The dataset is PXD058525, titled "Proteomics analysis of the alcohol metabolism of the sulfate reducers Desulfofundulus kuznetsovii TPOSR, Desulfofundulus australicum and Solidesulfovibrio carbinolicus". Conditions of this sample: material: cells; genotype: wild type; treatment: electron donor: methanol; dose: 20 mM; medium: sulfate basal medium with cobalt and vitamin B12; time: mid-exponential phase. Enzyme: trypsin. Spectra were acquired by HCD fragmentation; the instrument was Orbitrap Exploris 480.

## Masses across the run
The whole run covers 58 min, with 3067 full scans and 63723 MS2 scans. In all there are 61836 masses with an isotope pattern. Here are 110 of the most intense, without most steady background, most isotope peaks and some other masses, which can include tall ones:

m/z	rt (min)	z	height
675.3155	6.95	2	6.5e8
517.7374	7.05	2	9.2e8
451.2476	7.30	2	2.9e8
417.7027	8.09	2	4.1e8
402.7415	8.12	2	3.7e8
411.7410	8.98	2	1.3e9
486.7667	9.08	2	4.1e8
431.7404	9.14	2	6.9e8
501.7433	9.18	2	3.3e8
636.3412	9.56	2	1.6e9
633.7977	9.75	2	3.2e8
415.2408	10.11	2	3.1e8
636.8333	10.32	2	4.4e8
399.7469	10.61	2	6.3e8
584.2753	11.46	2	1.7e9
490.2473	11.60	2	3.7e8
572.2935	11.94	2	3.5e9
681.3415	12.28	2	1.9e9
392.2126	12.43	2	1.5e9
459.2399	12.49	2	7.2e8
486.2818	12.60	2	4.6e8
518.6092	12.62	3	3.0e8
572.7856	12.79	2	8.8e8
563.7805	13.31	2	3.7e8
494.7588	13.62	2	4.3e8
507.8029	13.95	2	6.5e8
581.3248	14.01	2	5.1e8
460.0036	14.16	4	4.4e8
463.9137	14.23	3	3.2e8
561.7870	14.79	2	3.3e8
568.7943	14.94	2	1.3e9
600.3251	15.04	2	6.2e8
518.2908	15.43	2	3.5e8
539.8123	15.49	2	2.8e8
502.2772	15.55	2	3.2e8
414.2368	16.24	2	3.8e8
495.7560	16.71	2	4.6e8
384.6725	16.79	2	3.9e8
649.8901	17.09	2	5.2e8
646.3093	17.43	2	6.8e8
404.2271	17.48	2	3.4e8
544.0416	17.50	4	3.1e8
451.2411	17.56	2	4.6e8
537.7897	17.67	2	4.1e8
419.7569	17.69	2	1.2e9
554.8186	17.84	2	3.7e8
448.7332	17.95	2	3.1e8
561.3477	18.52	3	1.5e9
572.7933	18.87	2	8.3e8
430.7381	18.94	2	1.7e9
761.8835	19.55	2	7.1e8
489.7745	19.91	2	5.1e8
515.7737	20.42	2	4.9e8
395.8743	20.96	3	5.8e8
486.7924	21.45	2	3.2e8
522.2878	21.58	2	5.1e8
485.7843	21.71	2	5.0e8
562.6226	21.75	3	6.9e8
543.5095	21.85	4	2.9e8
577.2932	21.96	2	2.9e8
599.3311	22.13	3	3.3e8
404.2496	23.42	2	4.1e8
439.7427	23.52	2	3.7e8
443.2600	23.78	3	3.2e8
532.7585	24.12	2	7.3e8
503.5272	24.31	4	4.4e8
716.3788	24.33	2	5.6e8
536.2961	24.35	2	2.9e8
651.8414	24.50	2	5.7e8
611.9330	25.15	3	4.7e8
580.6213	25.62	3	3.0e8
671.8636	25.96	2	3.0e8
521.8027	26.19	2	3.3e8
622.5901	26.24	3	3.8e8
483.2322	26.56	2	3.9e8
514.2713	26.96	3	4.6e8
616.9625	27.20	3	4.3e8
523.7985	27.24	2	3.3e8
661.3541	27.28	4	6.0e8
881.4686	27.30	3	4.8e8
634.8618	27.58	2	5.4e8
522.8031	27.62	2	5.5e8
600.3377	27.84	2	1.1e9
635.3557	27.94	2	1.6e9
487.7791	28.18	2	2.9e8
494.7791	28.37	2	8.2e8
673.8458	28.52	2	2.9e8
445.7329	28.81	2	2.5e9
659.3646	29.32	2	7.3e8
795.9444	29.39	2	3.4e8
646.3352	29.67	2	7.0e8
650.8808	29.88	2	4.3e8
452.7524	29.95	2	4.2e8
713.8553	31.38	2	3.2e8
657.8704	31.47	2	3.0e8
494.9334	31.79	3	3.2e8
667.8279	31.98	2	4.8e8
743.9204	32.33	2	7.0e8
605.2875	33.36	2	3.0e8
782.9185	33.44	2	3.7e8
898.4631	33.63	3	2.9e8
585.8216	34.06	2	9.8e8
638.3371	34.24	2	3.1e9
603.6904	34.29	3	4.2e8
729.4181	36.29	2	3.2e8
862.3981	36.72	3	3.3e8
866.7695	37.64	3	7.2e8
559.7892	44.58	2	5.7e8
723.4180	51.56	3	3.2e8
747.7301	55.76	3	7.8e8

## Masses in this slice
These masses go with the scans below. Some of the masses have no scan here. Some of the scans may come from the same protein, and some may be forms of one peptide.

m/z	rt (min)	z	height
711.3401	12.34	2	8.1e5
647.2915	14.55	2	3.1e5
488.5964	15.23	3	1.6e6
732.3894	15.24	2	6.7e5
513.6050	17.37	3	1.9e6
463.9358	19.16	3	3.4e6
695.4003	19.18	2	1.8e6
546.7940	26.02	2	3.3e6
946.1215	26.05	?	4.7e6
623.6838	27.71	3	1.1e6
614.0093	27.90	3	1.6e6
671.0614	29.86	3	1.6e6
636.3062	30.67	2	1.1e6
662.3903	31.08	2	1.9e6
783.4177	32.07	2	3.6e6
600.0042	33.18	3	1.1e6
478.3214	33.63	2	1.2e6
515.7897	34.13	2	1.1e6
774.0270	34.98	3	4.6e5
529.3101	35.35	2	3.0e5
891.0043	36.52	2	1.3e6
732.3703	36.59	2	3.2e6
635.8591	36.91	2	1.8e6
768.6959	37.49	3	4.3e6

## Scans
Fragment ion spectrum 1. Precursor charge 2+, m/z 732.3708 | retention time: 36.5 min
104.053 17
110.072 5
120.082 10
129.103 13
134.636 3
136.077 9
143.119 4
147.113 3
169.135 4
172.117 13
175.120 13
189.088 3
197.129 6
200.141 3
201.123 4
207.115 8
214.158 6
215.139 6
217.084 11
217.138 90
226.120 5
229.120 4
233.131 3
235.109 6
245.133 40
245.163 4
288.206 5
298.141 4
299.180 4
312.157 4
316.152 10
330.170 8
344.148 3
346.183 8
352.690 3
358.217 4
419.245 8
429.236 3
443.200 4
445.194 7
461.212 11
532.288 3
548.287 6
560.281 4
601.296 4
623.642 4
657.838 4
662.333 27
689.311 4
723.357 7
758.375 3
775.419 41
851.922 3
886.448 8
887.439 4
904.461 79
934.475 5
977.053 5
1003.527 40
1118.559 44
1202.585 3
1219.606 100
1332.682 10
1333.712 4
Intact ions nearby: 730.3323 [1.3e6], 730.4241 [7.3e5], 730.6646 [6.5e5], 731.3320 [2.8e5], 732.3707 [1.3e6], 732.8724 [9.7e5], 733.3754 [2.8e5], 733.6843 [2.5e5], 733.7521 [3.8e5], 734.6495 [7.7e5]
Fragment matches: 104.053 is immonium M, 175.120 is y1, 189.088 is internal TD-CO, 197.129 is internal LT-H2O, 201.123 is internal VE-CO, 215.139 is internal LT, 217.084 is internal TD, 217.138 is a2, 229.120 is internal VE, 245.133 is b2, 288.206 is y2, 298.141 is internal TDV-H2O, 312.157 is internal LTD-H2O, 316.152 is internal TDV, 330.170 is internal LTD, 344.148 is internal DVE, 346.183 is b3, 419.245 is y3, 429.236 is internal LTDV, 443.200 is b4-H2O, 445.194 is internal TDVE, 461.212 is b4, 548.287 is y4, 560.281 is b5, 601.296 is y10-H2O(2+), 657.838 is y11-H2O(2+), 662.333 is y5, 689.311 is b6, 723.357 is prec-H2O(2+), 775.419 is y6, 886.448 is y7-H2O, 887.439 is y7-NH3, 904.461 is y7, 1003.527 is y8, 1118.559 is y9, 1202.585 is y10-NH3, 1219.606 is y10, 1332.682 is y11
Match: MLTDVELNEMLR 99%
Protein: indole-3-glycerol-phosphate synthase (C3Y92_17765, A0A4V0YR91, Solidesulfovibrio carbinolicus)

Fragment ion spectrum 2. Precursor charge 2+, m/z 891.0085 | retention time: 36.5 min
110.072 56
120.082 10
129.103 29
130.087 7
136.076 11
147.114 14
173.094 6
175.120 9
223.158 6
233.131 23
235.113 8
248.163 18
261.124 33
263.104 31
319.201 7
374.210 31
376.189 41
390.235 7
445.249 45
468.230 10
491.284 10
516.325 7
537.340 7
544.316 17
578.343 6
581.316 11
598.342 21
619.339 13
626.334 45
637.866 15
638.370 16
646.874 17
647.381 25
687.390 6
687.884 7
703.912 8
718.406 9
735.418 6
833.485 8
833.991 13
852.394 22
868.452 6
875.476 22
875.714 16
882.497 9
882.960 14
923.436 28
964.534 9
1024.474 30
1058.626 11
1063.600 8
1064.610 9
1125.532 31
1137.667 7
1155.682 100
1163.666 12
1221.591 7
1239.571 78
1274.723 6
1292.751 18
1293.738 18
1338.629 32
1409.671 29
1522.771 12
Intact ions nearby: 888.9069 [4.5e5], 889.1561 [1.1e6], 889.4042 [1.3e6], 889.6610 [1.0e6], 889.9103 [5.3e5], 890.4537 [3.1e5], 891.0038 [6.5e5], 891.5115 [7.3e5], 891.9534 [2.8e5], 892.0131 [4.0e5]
Fragment matches: 110.072 is immonium H, 120.082 is immonium F, 129.103 is y1-H2O, 130.087 is y1-NH3, 147.114 is y1, 173.094 is internal TA, 235.113 is a2, 248.163 is y2, 263.104 is b2, 319.201 is y3, 376.189 is b3, 390.235 is y4, 491.284 is y5, 537.340 is internal PLQVV, 578.343 is y11(2+), 598.342 is a5, 619.339 is y6, 626.334 is b5, 637.866 is y12-H2O(2+), 638.370 is y12-NH3(2+), 646.874 is y12(2+), 647.381 is y12(2+)+i, 687.390 is b12-H2O(2+), 687.884 is b12-NH3(2+), 718.406 is y7, 833.485 is y15(2+), 833.991 is y15(2+)+i, 882.497 is prec-NH3(2+), 964.534 is b8, 1058.626 is y10, 1063.600 is b9, 1064.610 is b9+i, 1137.667 is y11-H2O, 1155.682 is y11, 1274.723 is y12-H2O, 1292.751 is y12
Match: DFLLHPLQVVQTAATK 99%
Protein: indole-3-glycerol-phosphate synthase (C3Y92_17765, A0A4V0YR91, Solidesulfovibrio carbinolicus)

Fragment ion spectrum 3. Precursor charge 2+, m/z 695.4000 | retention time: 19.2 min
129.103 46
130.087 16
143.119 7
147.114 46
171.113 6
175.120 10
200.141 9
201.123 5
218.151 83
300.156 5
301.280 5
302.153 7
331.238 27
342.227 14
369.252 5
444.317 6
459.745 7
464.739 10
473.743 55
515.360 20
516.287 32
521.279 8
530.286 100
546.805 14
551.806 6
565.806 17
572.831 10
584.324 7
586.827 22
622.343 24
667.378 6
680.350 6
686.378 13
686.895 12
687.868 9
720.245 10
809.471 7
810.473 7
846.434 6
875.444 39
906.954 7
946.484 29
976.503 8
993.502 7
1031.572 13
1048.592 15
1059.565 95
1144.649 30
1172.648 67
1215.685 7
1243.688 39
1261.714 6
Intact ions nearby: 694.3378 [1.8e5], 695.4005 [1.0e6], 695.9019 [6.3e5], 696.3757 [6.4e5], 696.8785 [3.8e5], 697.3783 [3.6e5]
Fragment matches: 129.103 is y1-H2O, 130.087 is y1-NH3, 147.114 is y1, 200.141 is y2-H2O, 201.123 is y2-NH3, 218.151 is y2, 300.156 is internal DAL, 331.238 is y3, 342.227 is b3, 369.252 is internal ALIA, 444.317 is y4, 464.739 is b9-H2O(2+), 473.743 is b9(2+), 515.360 is y5, 521.279 is b10-H2O(2+), 530.286 is b10(2+), 586.827 is b11(2+), 622.343 is b12(2+), 875.444 is b8, 946.484 is b9, 1031.572 is a10, 1059.565 is b10, 1144.649 is a11, 1172.648 is b11, 1215.685 is a12, 1243.688 is b12
Match: GKRPSFSDALIAK 99%
Protein: indole-3-glycerol-phosphate synthase (C3Y92_17765, A0A4V0YR91, Solidesulfovibrio carbinolicus)

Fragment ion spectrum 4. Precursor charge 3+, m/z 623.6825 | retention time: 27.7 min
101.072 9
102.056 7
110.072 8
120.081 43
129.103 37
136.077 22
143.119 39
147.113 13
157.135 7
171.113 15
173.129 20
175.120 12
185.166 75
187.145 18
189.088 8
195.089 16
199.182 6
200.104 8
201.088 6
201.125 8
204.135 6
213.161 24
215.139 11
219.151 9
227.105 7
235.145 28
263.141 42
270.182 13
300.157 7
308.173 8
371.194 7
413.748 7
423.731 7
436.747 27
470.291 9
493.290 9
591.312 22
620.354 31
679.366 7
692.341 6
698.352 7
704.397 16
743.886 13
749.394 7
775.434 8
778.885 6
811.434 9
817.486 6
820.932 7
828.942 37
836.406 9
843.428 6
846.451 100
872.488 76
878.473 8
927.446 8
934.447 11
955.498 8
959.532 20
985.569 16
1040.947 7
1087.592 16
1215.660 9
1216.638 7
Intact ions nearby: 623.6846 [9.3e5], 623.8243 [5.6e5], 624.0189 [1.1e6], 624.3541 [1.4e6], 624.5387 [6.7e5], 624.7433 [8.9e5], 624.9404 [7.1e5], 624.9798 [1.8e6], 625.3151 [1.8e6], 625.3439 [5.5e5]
Fragment matches: 101.072 is immonium Q, 102.056 is immonium E, 129.103 is y1-H2O, 136.077 is immonium Y, 147.113 is y1, 185.166 is a2, 204.135 is y2, 213.161 is b2, 270.182 is b3, 300.157 is internal GLE, 371.194 is internal GLEA, 423.731 is y7(2+), 620.354 is y5, 679.366 is y12(2+), 743.886 is y13(2+), 749.394 is y6, 828.942 is y15(2+), 846.451 is y7, 878.473 is y16(2+), 959.532 is y8, 1087.592 is y9, 1215.660 is y10
Match: LVGLEAAQQLPEPYRGK 99%
Protein: indole-3-glycerol-phosphate synthase (C3Y92_17765, A0A4V0YR91, Solidesulfovibrio carbinolicus)

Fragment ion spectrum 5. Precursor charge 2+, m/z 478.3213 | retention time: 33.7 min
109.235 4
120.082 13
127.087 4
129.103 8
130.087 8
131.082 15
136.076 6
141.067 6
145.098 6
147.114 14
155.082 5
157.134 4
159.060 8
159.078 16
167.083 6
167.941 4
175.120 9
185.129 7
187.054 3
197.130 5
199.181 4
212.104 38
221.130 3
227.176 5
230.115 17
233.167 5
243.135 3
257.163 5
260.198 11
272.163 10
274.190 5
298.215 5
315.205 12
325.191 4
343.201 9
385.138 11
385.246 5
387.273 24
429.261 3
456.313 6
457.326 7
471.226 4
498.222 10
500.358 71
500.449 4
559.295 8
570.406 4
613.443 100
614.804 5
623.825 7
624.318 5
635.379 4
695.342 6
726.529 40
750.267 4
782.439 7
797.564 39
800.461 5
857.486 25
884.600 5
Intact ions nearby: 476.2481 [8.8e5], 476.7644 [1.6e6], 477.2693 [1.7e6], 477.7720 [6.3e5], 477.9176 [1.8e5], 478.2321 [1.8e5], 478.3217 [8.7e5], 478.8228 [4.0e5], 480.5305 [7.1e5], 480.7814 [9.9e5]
Fragment matches: 131.082 is a2, 141.067 is b2-H2O, 157.134 is internal AL-CO, 159.078 is b2, 175.120 is y1, 185.129 is internal AL, 199.181 is internal LL-CO, 212.104 is b3-H2O, 227.176 is internal LL, 230.115 is b3, 257.163 is y2-NH3, 272.163 is internal SAL, 274.190 is y2, 298.215 is internal ALL, 315.205 is a4, 325.191 is b4-H2O, 343.201 is b4, 385.246 is internal SALL, 387.273 is y3, 500.358 is y4, 613.443 is y5, 726.529 is y6, 797.564 is y7, 884.600 is y8
Match: ASALLLIVR 99%
Protein: indole-3-glycerol-phosphate synthase (C3Y92_17765, A0A4V0YR91, Solidesulfovibrio carbinolicus)

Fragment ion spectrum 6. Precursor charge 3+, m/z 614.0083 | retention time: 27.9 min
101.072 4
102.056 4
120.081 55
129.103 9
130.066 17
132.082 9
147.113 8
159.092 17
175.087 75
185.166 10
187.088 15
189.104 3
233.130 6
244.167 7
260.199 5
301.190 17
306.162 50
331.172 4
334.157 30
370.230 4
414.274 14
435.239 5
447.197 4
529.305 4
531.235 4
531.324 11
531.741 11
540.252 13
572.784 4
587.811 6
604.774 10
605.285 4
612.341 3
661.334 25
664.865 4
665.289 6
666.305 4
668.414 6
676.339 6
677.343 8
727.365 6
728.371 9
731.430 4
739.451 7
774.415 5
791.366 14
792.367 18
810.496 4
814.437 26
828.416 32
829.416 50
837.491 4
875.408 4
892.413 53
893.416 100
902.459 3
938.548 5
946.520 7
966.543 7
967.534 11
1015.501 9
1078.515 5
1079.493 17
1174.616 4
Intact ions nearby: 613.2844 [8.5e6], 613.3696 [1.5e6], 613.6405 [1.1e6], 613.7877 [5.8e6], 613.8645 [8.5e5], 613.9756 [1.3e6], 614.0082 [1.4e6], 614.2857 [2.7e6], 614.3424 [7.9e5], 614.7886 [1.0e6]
Fragment matches: 101.072 is immonium Q, 102.056 is immonium E, 331.172 is y5(2+), 370.230 is b7(2+), 435.239 is y3, 661.334 is y5, 668.414 is b6, 739.451 is b7, 774.415 is y6, 810.496 is b8, 938.548 is b9
Match: RLVGLEAAQQLPEPYR 90%
Protein: indole-3-glycerol-phosphate synthase (C3Y92_17765, A0A4V0YR91, Solidesulfovibrio carbinolicus)
Further peaks fit a co-eluting peptide: FWTDM[Oxidation]DLGPK (2+), giving 147.113 is y1, 244.167 is y2, 301.190 is y3, 334.157 is b2, 414.274 is y4, 529.305 is y5, 676.339 is y6, 791.366 is y7, 892.413 is y8

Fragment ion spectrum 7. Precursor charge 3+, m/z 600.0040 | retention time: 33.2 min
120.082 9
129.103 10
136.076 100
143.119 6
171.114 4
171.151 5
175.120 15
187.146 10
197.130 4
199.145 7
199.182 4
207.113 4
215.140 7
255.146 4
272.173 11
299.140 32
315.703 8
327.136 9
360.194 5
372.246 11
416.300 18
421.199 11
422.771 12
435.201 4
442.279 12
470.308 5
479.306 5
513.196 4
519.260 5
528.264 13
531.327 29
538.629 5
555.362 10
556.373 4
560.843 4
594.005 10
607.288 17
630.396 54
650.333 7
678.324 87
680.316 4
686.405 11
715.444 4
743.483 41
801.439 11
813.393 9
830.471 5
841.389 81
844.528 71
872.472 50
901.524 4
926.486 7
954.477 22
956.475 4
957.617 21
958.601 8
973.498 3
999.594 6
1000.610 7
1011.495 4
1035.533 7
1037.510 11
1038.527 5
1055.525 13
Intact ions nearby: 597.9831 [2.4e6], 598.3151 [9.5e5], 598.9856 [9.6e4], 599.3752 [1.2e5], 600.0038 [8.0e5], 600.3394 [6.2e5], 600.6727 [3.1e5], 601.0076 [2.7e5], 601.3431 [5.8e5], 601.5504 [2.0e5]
Fragment matches: 136.076 is immonium Y, 175.120 is y1, 187.146 is internal LT-CO, 197.130 is internal LT-H2O, 215.140 is internal LT, 315.703 is y5(2+), 372.246 is y6(2+), 416.300 is y3, 421.199 is b7(2+), 422.771 is y7(2+), 435.201 is b3, 470.308 is y8-H2O(2+), 479.306 is y8(2+), 519.260 is b9-H2O(2+), 528.264 is b9(2+), 531.327 is y4, 560.843 is y9(2+), 594.005 is prec-H2O(3+), 607.288 is b5, 630.396 is y5, 650.333 is a6, 678.324 is b6, 743.483 is y6, 813.393 is a7, 841.389 is b7, 844.528 is y7, 954.477 is b8, 957.617 is y8, 1037.510 is b9-H2O, 1055.525 is b9
Match: RYDTAAYLTLVDKLR 99%
Protein: tRNA-2-methylthio-N(6)-dimethylallyladenosine synthase (miaB, A0A4P6HPP0, Solidesulfovibrio carbinolicus)

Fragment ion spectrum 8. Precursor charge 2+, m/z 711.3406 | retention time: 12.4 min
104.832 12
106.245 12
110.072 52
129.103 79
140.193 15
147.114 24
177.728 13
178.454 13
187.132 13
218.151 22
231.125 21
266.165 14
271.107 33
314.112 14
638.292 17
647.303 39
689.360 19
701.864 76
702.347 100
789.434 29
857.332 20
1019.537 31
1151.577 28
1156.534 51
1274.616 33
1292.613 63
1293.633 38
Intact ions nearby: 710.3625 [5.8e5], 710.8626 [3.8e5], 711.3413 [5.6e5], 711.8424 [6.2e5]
Fragment matches: 110.072 is immonium H, 266.165 is b2, 271.107 is y2, 638.292 is y12-H2O(2+), 647.303 is y12(2+), 702.347 is prec-H2O(2+), 857.332 is y8, 1151.577 is b11, 1156.534 is y11
Match: KHSLVGEAEAEHD 90%
Protein: tRNA-2-methylthio-N(6)-dimethylallyladenosine synthase (miaB, A0A4P6HPP0, Solidesulfovibrio carbinolicus)

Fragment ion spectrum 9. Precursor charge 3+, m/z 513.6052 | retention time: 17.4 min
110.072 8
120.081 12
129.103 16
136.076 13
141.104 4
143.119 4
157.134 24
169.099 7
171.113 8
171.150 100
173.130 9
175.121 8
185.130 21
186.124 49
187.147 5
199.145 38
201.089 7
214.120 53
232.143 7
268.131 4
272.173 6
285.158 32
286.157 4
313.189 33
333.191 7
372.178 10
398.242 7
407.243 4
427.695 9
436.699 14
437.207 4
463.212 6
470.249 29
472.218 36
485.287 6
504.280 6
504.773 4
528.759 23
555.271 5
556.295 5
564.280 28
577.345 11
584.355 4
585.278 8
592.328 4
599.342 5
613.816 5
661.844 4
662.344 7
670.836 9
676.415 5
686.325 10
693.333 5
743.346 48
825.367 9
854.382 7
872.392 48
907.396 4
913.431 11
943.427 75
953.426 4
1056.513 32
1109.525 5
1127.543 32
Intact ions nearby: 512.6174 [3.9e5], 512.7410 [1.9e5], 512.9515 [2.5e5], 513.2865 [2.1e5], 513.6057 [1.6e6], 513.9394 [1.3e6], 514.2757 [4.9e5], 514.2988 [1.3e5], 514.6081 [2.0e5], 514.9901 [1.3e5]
Fragment matches: 110.072 is immonium H, 143.119 is internal VA-CO, 157.134 is internal AL-CO, 171.113 is internal VA, 171.150 is a2, 175.121 is y1, 185.130 is internal AL, 186.124 is internal VN-CO, 199.145 is b2, 201.089 is internal AE, 214.120 is internal VN, 232.143 is y2, 285.158 is internal NVA, 313.189 is b3, 333.191 is y3, 372.178 is y7(2+), 398.242 is internal NVAL, 427.695 is y8-H2O(2+), 436.699 is y8(2+), 463.212 is y9-H2O(2+), 470.249 is y4, 472.218 is y9(2+), 528.759 is y10(2+), 555.271 is y11-H2O(2+), 564.280 is y11(2+), 585.278 is y5, 613.816 is y12(2+), 670.836 is y13(2+), 686.325 is y6, 743.346 is y7, 854.382 is y8-H2O, 872.392 is y8, 943.427 is y9, 1056.513 is y10, 1127.543 is y11
Match: VVNVALAEGTDHTGR 99%
Protein: tRNA-2-methylthio-N(6)-dimethylallyladenosine synthase (miaB, A0A4P6HPP0, Solidesulfovibrio carbinolicus)

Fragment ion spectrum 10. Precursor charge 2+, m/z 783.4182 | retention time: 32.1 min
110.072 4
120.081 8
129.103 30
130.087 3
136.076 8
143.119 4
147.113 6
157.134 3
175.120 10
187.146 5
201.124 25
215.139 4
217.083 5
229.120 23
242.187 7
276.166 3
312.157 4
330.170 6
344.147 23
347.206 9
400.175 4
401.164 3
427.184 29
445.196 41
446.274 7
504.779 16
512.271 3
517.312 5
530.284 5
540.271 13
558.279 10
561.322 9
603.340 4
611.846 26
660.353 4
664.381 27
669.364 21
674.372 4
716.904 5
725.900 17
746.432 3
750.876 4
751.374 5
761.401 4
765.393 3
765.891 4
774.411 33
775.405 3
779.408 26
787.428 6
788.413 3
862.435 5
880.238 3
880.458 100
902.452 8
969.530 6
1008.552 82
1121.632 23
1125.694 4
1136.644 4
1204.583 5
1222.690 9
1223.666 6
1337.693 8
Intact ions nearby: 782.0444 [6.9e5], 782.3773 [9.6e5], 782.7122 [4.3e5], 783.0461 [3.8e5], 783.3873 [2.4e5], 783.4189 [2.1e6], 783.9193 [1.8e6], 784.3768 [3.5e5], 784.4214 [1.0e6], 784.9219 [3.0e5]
Fragment matches: 120.081 is immonium F, 175.120 is y1, 187.146 is internal TL-CO, 201.124 is a2, 215.139 is internal TL, 217.083 is internal DT, 229.120 is b2, 242.187 is internal LK, 276.166 is y2, 312.157 is internal LDT-H2O, 330.170 is internal LDT, 344.147 is b3, 347.206 is y3, 427.184 is b4-H2O, 445.196 is b4, 446.274 is y4, 504.779 is y9(2+), 517.312 is y5, 530.284 is a5, 540.271 is b5-H2O, 558.279 is b5, 561.322 is y10(2+), 611.846 is y11(2+), 660.353 is y12-H2O(2+), 664.381 is y6, 669.364 is y12(2+), 716.904 is y13-H2O(2+), 725.900 is y13(2+), 761.401 is y7-H2O, 774.411 is prec-H2O(2+), 779.408 is y7, 787.428 is b7, 880.458 is y8, 902.452 is b8, 1008.552 is y9, 1121.632 is y10, 1222.690 is y11
Match: DLDTLKTDFAVATR 99%
Protein: indole-3-glycerol-phosphate synthase (C3Y92_17765, A0A4V0YR91, Solidesulfovibrio carbinolicus)

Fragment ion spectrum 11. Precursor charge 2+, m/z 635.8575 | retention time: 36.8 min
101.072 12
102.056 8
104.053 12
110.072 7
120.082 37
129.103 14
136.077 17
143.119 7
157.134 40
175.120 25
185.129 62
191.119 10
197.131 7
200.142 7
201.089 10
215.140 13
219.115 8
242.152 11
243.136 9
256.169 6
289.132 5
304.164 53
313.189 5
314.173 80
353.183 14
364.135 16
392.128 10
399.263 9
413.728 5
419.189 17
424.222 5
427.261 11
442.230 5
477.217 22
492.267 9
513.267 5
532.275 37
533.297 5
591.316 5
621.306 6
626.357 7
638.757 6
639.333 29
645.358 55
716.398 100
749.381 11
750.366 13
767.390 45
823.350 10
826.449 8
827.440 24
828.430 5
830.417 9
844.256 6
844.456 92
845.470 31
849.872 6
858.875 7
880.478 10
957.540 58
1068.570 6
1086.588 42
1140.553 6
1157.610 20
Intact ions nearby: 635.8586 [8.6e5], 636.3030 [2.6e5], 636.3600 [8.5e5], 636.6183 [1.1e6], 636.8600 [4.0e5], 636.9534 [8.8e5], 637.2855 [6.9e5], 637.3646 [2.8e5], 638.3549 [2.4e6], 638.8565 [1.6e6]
Fragment matches: 101.072 is immonium Q, 102.056 is immonium E, 157.134 is a2, 175.120 is y1, 185.129 is b2, 201.089 is internal AE, 215.140 is internal EL-CO, 242.152 is internal LQ, 243.136 is internal EL, 304.164 is y2, 313.189 is internal LQA, 314.173 is b3, 399.263 is a4, 413.728 is y7-H2O(2+), 419.189 is y3, 427.261 is b4, 442.230 is internal AELQ, 532.275 is y4, 626.357 is b6, 645.358 is y5, 716.398 is y6, 826.449 is y7-H2O, 844.456 is y7, 957.540 is y8, 1068.570 is y9-H2O, 1086.588 is y9
Match: LAELQALLDER 99%
Protein: tRNA-2-methylthio-N(6)-dimethylallyladenosine synthase (miaB, A0A4P6HPP0, Solidesulfovibrio carbinolicus)

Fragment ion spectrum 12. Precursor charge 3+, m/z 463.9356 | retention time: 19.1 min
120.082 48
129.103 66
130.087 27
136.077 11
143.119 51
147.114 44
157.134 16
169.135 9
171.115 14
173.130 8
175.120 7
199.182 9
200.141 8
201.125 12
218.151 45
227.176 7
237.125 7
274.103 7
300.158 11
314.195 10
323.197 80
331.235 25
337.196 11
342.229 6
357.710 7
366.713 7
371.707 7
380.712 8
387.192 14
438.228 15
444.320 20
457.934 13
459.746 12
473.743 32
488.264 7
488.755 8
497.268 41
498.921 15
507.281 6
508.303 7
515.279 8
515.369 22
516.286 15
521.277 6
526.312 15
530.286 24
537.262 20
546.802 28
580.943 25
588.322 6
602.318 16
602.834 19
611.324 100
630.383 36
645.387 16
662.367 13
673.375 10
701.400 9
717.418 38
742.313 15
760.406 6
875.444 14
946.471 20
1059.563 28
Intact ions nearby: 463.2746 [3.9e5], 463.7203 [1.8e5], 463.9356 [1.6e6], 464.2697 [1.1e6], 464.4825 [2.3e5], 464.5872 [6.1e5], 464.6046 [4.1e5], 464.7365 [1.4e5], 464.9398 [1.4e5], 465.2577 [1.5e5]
Same neutral mass as scan 3, at another charge and at about the same time. The peaks in common include that scan's b9, b9(2+), b10, b10(2+), y1, y2, y3 and y4.
Fragment matches: 120.082 is immonium F, 129.103 is y1-H2O, 130.087 is y1-NH3, 147.114 is y1, 199.182 is internal LI-CO, 200.141 is y2-H2O, 201.125 is y2-NH3, 218.151 is y2, 227.176 is internal LI, 274.103 is internal SDA, 300.158 is internal DAL, 331.235 is y3, 337.196 is b6(2+), 342.229 is b3, 371.707 is b7-H2O(2+), 380.712 is b7(2+), 387.192 is internal SDAL, 438.228 is b8(2+), 444.320 is y4, 457.934 is prec-H2O(3+), 473.743 is b9(2+), 488.264 is internal RPSF, 508.303 is b5-H2O, 521.277 is b10-H2O(2+), 526.312 is b5, 530.286 is b10(2+), 602.834 is y11(2+), 630.383 is y6, 645.387 is a6, 673.375 is b6, 717.418 is y7, 760.406 is b7, 875.444 is b8, 946.471 is b9, 1059.563 is b10
Match: GKRPSFSDALIAK 99%
Protein: indole-3-glycerol-phosphate synthase (C3Y92_17765, A0A4V0YR91, Solidesulfovibrio carbinolicus)

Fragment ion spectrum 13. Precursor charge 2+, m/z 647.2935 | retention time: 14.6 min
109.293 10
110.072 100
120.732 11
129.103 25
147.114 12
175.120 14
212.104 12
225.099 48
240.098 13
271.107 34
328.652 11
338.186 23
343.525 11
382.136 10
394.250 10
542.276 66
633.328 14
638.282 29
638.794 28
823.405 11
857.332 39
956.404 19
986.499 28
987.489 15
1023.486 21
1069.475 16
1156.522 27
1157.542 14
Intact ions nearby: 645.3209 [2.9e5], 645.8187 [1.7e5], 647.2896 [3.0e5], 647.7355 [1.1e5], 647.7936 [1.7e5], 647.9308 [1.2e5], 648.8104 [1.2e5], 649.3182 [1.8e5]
Relative to scan 8, this peptide measures about 128.09 Da lighter. Recurring here: that scan's y2, y8 and y11. Shifted by that mass: that scan's b11 to 1023.486 (b10 here).
Fragment matches: 110.072 is immonium H, 225.099 is b2, 271.107 is y2, 338.186 is b3, 382.136 is y3-H2O, 638.282 is prec-H2O(2+), 823.405 is b8, 857.332 is y8, 956.404 is y9, 1023.486 is b10, 1069.475 is y10, 1156.522 is y11
Match: HSLVGEAEAEHD 99%
Protein: tRNA-2-methylthio-N(6)-dimethylallyladenosine synthase (miaB, A0A4P6HPP0, Solidesulfovibrio carbinolicus)

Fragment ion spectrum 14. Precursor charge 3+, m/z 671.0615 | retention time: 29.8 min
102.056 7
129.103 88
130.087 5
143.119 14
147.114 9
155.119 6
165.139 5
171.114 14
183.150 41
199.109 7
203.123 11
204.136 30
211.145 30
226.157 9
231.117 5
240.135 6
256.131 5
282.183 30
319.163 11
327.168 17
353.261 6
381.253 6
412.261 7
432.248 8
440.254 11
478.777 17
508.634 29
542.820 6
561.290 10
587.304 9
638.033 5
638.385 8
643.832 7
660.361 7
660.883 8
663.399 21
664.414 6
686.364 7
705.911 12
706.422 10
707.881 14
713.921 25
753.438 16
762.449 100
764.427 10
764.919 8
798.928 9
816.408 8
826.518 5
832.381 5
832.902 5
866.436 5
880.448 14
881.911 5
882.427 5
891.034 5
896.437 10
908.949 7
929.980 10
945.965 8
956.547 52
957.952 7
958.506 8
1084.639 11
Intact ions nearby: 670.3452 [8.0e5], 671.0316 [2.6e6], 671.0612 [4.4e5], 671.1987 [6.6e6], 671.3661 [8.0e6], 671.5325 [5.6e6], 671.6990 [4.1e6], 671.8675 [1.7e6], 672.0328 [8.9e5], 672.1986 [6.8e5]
Fragment matches: 102.056 is immonium E, 129.103 is y1-H2O, 130.087 is y1-NH3, 147.114 is y1, 203.123 is a2, 231.117 is b2, 638.033 is y17(3+), 705.911 is y13(2+), 753.438 is y14-H2O(2+), 762.449 is y14(2+), 826.518 is y15(2+), 891.034 is y16(2+), 956.547 is y17(2+)
Match: VMEKLPTVADKDLPTILK 90%
Protein: Dihydroxyacetone kinase subunit L (dhaL, A0A4P6HMW1, Solidesulfovibrio carbinolicus)

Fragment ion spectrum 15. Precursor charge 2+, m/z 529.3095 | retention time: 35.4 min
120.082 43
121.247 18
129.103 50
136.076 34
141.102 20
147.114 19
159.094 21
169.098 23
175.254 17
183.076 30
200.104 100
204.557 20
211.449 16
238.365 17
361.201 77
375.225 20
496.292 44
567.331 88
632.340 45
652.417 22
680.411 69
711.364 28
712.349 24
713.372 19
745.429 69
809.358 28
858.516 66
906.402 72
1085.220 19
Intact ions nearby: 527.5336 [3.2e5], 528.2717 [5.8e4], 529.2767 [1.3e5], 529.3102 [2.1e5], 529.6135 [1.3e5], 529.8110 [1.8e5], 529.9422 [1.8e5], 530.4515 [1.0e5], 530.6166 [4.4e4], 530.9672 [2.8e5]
Fragment matches: 129.103 is y1-H2O, 147.114 is y1, 159.094 is immonium W, 183.076 is b2-NH3, 200.104 is b2, 375.225 is y3, 632.340 is y5, 745.429 is y6, 858.516 is y7
Match: AQLLAWIDK 95%
Protein: Dihydroxyacetone kinase subunit L (dhaL, A0A4P6HMW1, Solidesulfovibrio carbinolicus)
Further peaks fit a co-eluting peptide: RLPEALPAMMDWR (3+), giving 361.201 is y2, 496.292 is b4, 567.331 is b5, 680.411 is b6, 906.402 is y7

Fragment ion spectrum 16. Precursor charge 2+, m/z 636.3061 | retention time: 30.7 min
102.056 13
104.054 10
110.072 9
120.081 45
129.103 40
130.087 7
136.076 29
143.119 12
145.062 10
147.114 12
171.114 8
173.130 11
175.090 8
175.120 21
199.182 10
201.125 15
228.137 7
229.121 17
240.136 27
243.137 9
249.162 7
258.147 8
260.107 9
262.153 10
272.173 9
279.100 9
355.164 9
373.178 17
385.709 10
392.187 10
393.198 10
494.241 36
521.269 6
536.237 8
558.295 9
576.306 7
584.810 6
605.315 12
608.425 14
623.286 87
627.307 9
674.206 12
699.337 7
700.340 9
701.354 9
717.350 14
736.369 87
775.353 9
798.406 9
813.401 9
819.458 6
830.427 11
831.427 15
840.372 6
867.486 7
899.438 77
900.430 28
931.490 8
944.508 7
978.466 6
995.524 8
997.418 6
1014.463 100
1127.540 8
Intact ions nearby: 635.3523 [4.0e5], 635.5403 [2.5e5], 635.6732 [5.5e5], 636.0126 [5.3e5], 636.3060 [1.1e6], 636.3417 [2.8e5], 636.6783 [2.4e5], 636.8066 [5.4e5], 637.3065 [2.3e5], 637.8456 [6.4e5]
Fragment matches: 102.056 is immonium E, 104.054 is immonium M, 136.076 is immonium Y, 145.062 is b2, 173.130 is internal SL-CO, 175.120 is y1, 201.125 is internal SL, 229.121 is internal LD, 240.136 is b3-H2O, 243.137 is internal LE, 258.147 is b3, 262.153 is y2, 279.100 is internal DY, 355.164 is b4-H2O, 373.178 is b4, 392.187 is internal LDY, 393.198 is y3, 494.241 is y4, 536.237 is b5, 623.286 is y5, 627.307 is prec-H2O(2+), 736.369 is y6, 899.438 is y7, 1014.463 is y8, 1127.540 is y9
Match: GSLDYLETMSR 99%
Protein: indole-3-glycerol-phosphate synthase (C3Y92_17765, A0A4V0YR91, Solidesulfovibrio carbinolicus)

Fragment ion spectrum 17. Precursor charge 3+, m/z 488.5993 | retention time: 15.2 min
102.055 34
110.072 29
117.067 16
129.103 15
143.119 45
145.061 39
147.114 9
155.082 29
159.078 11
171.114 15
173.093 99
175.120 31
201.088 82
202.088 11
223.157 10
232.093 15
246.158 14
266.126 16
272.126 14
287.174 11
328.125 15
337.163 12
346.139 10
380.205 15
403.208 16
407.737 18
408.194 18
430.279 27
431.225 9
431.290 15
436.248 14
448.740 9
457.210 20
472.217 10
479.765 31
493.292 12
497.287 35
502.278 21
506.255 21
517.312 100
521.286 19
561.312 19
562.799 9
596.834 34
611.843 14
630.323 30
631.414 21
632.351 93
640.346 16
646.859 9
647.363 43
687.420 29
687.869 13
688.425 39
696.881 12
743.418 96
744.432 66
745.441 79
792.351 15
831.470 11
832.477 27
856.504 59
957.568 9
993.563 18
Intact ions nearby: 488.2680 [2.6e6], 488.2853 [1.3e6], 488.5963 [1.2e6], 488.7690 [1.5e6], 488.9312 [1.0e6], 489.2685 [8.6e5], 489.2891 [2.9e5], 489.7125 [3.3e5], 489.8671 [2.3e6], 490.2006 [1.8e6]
Fragment matches: 102.055 is immonium E, 110.072 is immonium H, 173.093 is a2, 175.120 is y1, 201.088 is b2, 266.126 is internal GAH, 272.126 is b3, 337.163 is internal AGAH, 403.208 is y3, 497.287 is y8(2+), 502.278 is y4, 561.312 is y10(2+), 596.834 is y11(2+), 632.351 is y12(2+), 687.869 is y13-H2O(2+), 696.881 is y13(2+), 743.418 is y6, 856.504 is y7, 993.563 is y8
Match: AEAAGAHIIQVNNR 99%
Protein: indole-3-glycerol-phosphate synthase (C3Y92_17765, A0A4V0YR91, Solidesulfovibrio carbinolicus)

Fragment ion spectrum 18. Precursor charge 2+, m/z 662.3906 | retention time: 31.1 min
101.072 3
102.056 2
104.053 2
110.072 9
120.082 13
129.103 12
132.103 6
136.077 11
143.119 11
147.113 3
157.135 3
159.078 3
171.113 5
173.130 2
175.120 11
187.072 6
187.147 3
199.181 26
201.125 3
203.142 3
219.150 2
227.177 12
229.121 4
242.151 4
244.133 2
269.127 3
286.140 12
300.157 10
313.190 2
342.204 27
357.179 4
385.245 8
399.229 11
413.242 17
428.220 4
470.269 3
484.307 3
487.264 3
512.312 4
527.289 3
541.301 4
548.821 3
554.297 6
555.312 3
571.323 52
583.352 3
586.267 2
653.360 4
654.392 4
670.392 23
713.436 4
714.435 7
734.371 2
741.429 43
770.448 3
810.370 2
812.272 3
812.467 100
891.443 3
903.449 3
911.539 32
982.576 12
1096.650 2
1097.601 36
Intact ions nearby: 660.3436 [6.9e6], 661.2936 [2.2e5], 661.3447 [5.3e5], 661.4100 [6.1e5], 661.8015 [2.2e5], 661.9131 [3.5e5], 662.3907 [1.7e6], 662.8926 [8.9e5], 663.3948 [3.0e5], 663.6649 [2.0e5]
Fragment matches: 102.056 is immonium E, 143.119 is internal AV-CO, 159.078 is internal DA-CO, 171.113 is internal AV, 175.120 is y1, 187.072 is internal DA, 199.181 is a2, 201.125 is internal LD-CO, 227.177 is b2, 229.121 is internal LD, 242.151 is internal AVA, 286.140 is internal DAV, 300.157 is internal LDA, 313.190 is internal AVAA, 342.204 is b3, 357.179 is internal DAVA, 385.245 is a4, 399.229 is internal LDAV, 413.242 is b4, 512.312 is b5, 554.297 is y5-NH3, 571.323 is y5, 583.352 is b6, 653.360 is y6-NH3, 654.392 is b7, 670.392 is y6, 741.429 is y7, 812.467 is y8, 911.539 is y9, 982.576 is y10, 1097.601 is y11
Match: LLDAVAAVPGIER 99%
Protein: tRNA-2-methylthio-N(6)-dimethylallyladenosine synthase (miaB, A0A4P6HPP0, Solidesulfovibrio carbinolicus)

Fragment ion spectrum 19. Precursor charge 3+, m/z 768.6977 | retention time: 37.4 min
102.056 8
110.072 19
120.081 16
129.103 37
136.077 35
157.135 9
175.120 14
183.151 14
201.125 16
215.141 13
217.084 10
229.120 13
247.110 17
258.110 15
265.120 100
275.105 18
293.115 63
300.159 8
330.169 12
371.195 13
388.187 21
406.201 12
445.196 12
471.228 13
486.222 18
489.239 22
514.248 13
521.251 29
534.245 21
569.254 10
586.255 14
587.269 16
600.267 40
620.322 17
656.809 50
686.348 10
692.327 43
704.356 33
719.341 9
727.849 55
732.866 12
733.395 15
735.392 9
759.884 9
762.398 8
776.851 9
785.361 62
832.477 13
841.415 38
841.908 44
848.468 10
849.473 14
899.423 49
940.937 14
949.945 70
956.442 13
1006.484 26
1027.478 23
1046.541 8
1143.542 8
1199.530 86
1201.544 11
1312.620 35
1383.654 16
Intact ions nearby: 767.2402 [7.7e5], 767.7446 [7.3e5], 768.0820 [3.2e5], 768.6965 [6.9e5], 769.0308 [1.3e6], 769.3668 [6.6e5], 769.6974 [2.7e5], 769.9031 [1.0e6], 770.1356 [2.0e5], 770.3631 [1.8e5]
Fragment matches: 102.056 is a1, 110.072 is immonium H, 136.077 is immonium Y, 175.120 is y1, 201.125 is internal DL-CO, 215.141 is internal LT, 217.084 is internal TD, 229.120 is internal DL, 258.110 is internal DAA, 265.120 is a2, 275.105 is b2-H2O, 293.115 is b2, 300.159 is internal LDA, 330.169 is internal LTD, 388.187 is b3-H2O, 406.201 is b3, 445.196 is internal TDLD, 489.239 is b4-H2O, 514.248 is y9(2+), 534.245 is y4, 600.267 is y11(2+), 656.809 is y12(2+), 692.327 is y13(2+), 704.356 is y6, 719.341 is y14-NH3(2+), 727.849 is y14(2+), 776.851 is y15-NH3(2+), 785.361 is y15(2+), 841.415 is y7, 841.908 is y16(2+), 899.423 is y17(2+), 940.937 is y18-H2O(2+), 949.945 is y18(2+), 956.442 is y8, 1006.484 is y19(2+), 1027.478 is y9, 1199.530 is y11, 1312.620 is y12, 1383.654 is y13
Match: EYLTDLDAAIGDADHGINMNR 99%
Protein: Dihydroxyacetone kinase subunit L (dhaL, A0A4P6HMW1, Solidesulfovibrio carbinolicus)
Further peaks fit a co-eluting peptide: ALADAGLKASDIDEVVLVGGMTR (3+), giving 371.195 is b4, 521.251 is y5, 620.322 is y6, 832.477 is y8

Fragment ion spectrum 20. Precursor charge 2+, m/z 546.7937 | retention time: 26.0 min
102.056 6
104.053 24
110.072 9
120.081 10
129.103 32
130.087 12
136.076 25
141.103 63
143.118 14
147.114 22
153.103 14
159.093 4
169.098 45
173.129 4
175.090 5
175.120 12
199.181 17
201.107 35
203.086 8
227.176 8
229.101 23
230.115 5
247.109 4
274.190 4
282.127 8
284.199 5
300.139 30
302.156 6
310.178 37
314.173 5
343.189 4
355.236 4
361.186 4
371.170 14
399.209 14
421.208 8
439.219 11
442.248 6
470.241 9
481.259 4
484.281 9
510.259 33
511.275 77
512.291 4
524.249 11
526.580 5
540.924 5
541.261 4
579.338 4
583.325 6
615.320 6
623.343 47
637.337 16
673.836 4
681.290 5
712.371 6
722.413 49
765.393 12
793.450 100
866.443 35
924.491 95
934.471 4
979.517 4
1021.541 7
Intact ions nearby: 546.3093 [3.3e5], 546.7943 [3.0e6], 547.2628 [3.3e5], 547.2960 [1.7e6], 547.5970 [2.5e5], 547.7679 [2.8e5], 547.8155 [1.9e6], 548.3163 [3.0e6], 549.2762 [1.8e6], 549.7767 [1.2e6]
Fragment matches: 102.056 is immonium E, 104.053 is immonium M, 129.103 is y1-H2O, 130.087 is y1-NH3, 136.076 is immonium Y, 141.103 is a2, 147.114 is y1, 169.098 is b2, 175.090 is internal MA-CO, 201.107 is internal PM-CO, 203.086 is internal MA, 229.101 is internal PM, 282.127 is b3-H2O, 284.199 is internal AVI, 300.139 is b3, 302.156 is internal MAV, 310.178 is y2, 314.173 is internal IAE, 355.236 is internal AVIA, 399.209 is internal PMAV, 421.208 is y3-H2O, 439.219 is y3, 442.248 is a5, 470.241 is b5, 510.259 is y4, 511.275 is y9(2+), 512.291 is internal PMAVI, 583.325 is b6, 623.343 is y5, 722.413 is y6, 765.393 is b8-H2O, 793.450 is y7, 924.491 is y8, 1021.541 is y9
Match: APMAVIAEYK 99%
Protein: indole-3-glycerol-phosphate synthase (C3Y92_17765, A0A4V0YR91, Solidesulfovibrio carbinolicus)
Further peaks fit a co-eluting peptide: LLTQLYGER (2+), giving 175.120 is y1, 227.176 is b2, 361.186 is y3, 524.249 is y4, 637.337 is y5, 866.443 is y7

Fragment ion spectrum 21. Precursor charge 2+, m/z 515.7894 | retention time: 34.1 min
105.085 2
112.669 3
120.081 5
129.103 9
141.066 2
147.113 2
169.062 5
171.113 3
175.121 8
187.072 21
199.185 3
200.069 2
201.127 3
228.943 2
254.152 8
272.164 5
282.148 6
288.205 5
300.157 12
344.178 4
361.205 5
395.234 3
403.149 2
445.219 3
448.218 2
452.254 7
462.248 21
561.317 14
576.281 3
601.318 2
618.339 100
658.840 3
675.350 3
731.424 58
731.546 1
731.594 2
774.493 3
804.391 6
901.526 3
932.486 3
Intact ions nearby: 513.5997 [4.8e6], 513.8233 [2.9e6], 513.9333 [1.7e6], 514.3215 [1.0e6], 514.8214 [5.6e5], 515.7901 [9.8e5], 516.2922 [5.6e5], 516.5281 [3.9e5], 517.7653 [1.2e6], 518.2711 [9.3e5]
Fragment matches: 169.062 is b2-H2O, 171.113 is internal GI, 175.121 is y1, 187.072 is b2, 201.127 is internal VT, 272.164 is a3, 282.148 is b3-H2O, 300.157 is b3, 344.178 is y2-NH3, 395.234 is b4-H2O, 445.219 is y3-NH3, 452.254 is b5-H2O, 462.248 is y3, 561.317 is y4, 601.318 is y5-NH3, 618.339 is y5, 731.424 is y6, 901.526 is y8
Match: EGILGVTWR 99%
Protein: tRNA-2-methylthio-N(6)-dimethylallyladenosine synthase (miaB, A0A4P6HPP0, Solidesulfovibrio carbinolicus)

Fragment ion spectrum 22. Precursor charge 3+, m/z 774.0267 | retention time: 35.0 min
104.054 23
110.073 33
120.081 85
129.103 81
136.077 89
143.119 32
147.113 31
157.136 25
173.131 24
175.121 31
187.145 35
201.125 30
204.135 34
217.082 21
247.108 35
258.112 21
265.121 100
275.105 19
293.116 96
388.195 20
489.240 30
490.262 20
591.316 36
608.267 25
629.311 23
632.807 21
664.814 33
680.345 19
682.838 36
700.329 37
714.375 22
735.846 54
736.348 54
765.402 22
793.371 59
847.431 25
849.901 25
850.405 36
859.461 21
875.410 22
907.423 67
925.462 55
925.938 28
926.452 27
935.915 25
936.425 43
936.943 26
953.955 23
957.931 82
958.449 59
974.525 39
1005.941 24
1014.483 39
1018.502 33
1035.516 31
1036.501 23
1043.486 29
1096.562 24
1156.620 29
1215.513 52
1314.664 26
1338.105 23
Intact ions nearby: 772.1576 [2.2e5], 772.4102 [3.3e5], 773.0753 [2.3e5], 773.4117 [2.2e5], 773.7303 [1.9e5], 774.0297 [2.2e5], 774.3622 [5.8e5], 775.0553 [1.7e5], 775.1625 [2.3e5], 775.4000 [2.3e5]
Compared with scan 19, this peptide measures about 15.99 Da heavier. Recurring here: that scan's b2 and y1. Shifted by that mass, divided by the ion's charge: scan 19's y9 to 1043.486, y11 to 1215.513, y11(2+) to 608.267, y12(2+) to 664.814, y13(2+) to 700.329.
Fragment matches: 104.054 is immonium M, 110.073 is immonium H, 136.077 is immonium Y, 175.121 is y1, 258.112 is internal DAA, 265.121 is a2, 275.105 is b2-H2O, 293.116 is b2, 388.195 is b3-H2O, 489.240 is b4-H2O, 608.267 is y11(2+), 632.807 is y12-CH4SO(2+), 664.814 is y12(2+), 700.329 is y13(2+), 735.846 is y14(2+), 736.348 is y14(2+)+i, 793.371 is y15(2+), 849.901 is y16(2+), 850.405 is y16(2+)+i, 907.423 is y17(2+), 925.938 is y18-CH4SO(2+), 957.931 is y18(2+), 1014.483 is y19(2+), 1043.486 is y9, 1215.513 is y11
Match: EYLTDLDAAIGDADHGINM[Oxidation]NR 99%
Protein: Dihydroxyacetone kinase subunit L (dhaL, A0A4P6HMW1, Solidesulfovibrio carbinolicus)

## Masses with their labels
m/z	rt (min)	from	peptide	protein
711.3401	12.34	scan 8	KHSLVGEAEAEHD	miaB
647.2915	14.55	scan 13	HSLVGEAEAEHD	miaB
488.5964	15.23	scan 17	AEAAGAHIIQVNNR	indole-3-glycerol-phosphate synthase (A0A4V0YR91)
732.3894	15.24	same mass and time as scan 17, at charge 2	AEAAGAHIIQVNNR	indole-3-glycerol-phosphate synthase (A0A4V0YR91)
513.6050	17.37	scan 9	VVNVALAEGTDHTGR	miaB
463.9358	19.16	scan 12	GKRPSFSDALIAK	indole-3-glycerol-phosphate synthase (A0A4V0YR91)
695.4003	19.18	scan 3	GKRPSFSDALIAK	indole-3-glycerol-phosphate synthase (A0A4V0YR91)
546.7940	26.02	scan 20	APMAVIAEYK	indole-3-glycerol-phosphate synthase (A0A4V0YR91)
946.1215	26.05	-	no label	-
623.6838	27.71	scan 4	LVGLEAAQQLPEPYRGK	indole-3-glycerol-phosphate synthase (A0A4V0YR91)
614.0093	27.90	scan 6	RLVGLEAAQQLPEPYR	indole-3-glycerol-phosphate synthase (A0A4V0YR91)
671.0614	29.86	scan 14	VMEKLPTVADKDLPTILK	dhaL
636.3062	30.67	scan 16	GSLDYLETMSR	indole-3-glycerol-phosphate synthase (A0A4V0YR91)
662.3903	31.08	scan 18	LLDAVAAVPGIER	miaB
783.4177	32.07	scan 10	DLDTLKTDFAVATR	indole-3-glycerol-phosphate synthase (A0A4V0YR91)
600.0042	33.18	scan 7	RYDTAAYLTLVDKLR	miaB
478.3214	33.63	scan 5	ASALLLIVR	indole-3-glycerol-phosphate synthase (A0A4V0YR91)
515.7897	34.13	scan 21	EGILGVTWR	miaB
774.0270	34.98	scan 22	EYLTDLDAAIGDADHGINM[Oxidation]NR	dhaL
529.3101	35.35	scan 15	AQLLAWIDK	dhaL
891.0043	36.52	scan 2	DFLLHPLQVVQTAATK	indole-3-glycerol-phosphate synthase (A0A4V0YR91)
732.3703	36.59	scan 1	MLTDVELNEMLR	indole-3-glycerol-phosphate synthase (A0A4V0YR91)
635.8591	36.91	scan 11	LAELQALLDER	miaB
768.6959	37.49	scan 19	EYLTDLDAAIGDADHGINMNR	dhaL

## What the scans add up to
- Scans 1, 2, 3, 4, 5, 6, 10, 12, 16, 17 and 20: 10 peptides of indole-3-glycerol-phosphate synthase (C3Y92_17765, A0A4V0YR91, Solidesulfovibrio carbinolicus). These scans cover residues 15-53, 94-104, 113-149 and 171-198 of its 256 residues.
- Scans 7, 8, 9, 11, 13, 18 and 21: 7 peptides of tRNA-2-methylthio-N(6)-dimethylallyladenosine synthase (miaB, A0A4P6HPP0, Solidesulfovibrio carbinolicus). These scans cover residues 218-230, 277-291, 359-369, 393-401, 409-423 and 434-446 of its 446 residues.
- Scans 14, 15, 19 and 22: 3 peptides of Dihydroxyacetone kinase subunit L (dhaL, A0A4P6HMW1, Solidesulfovibrio carbinolicus). These scans cover residues 6-14, 24-44 and 49-66 of its 208 residues.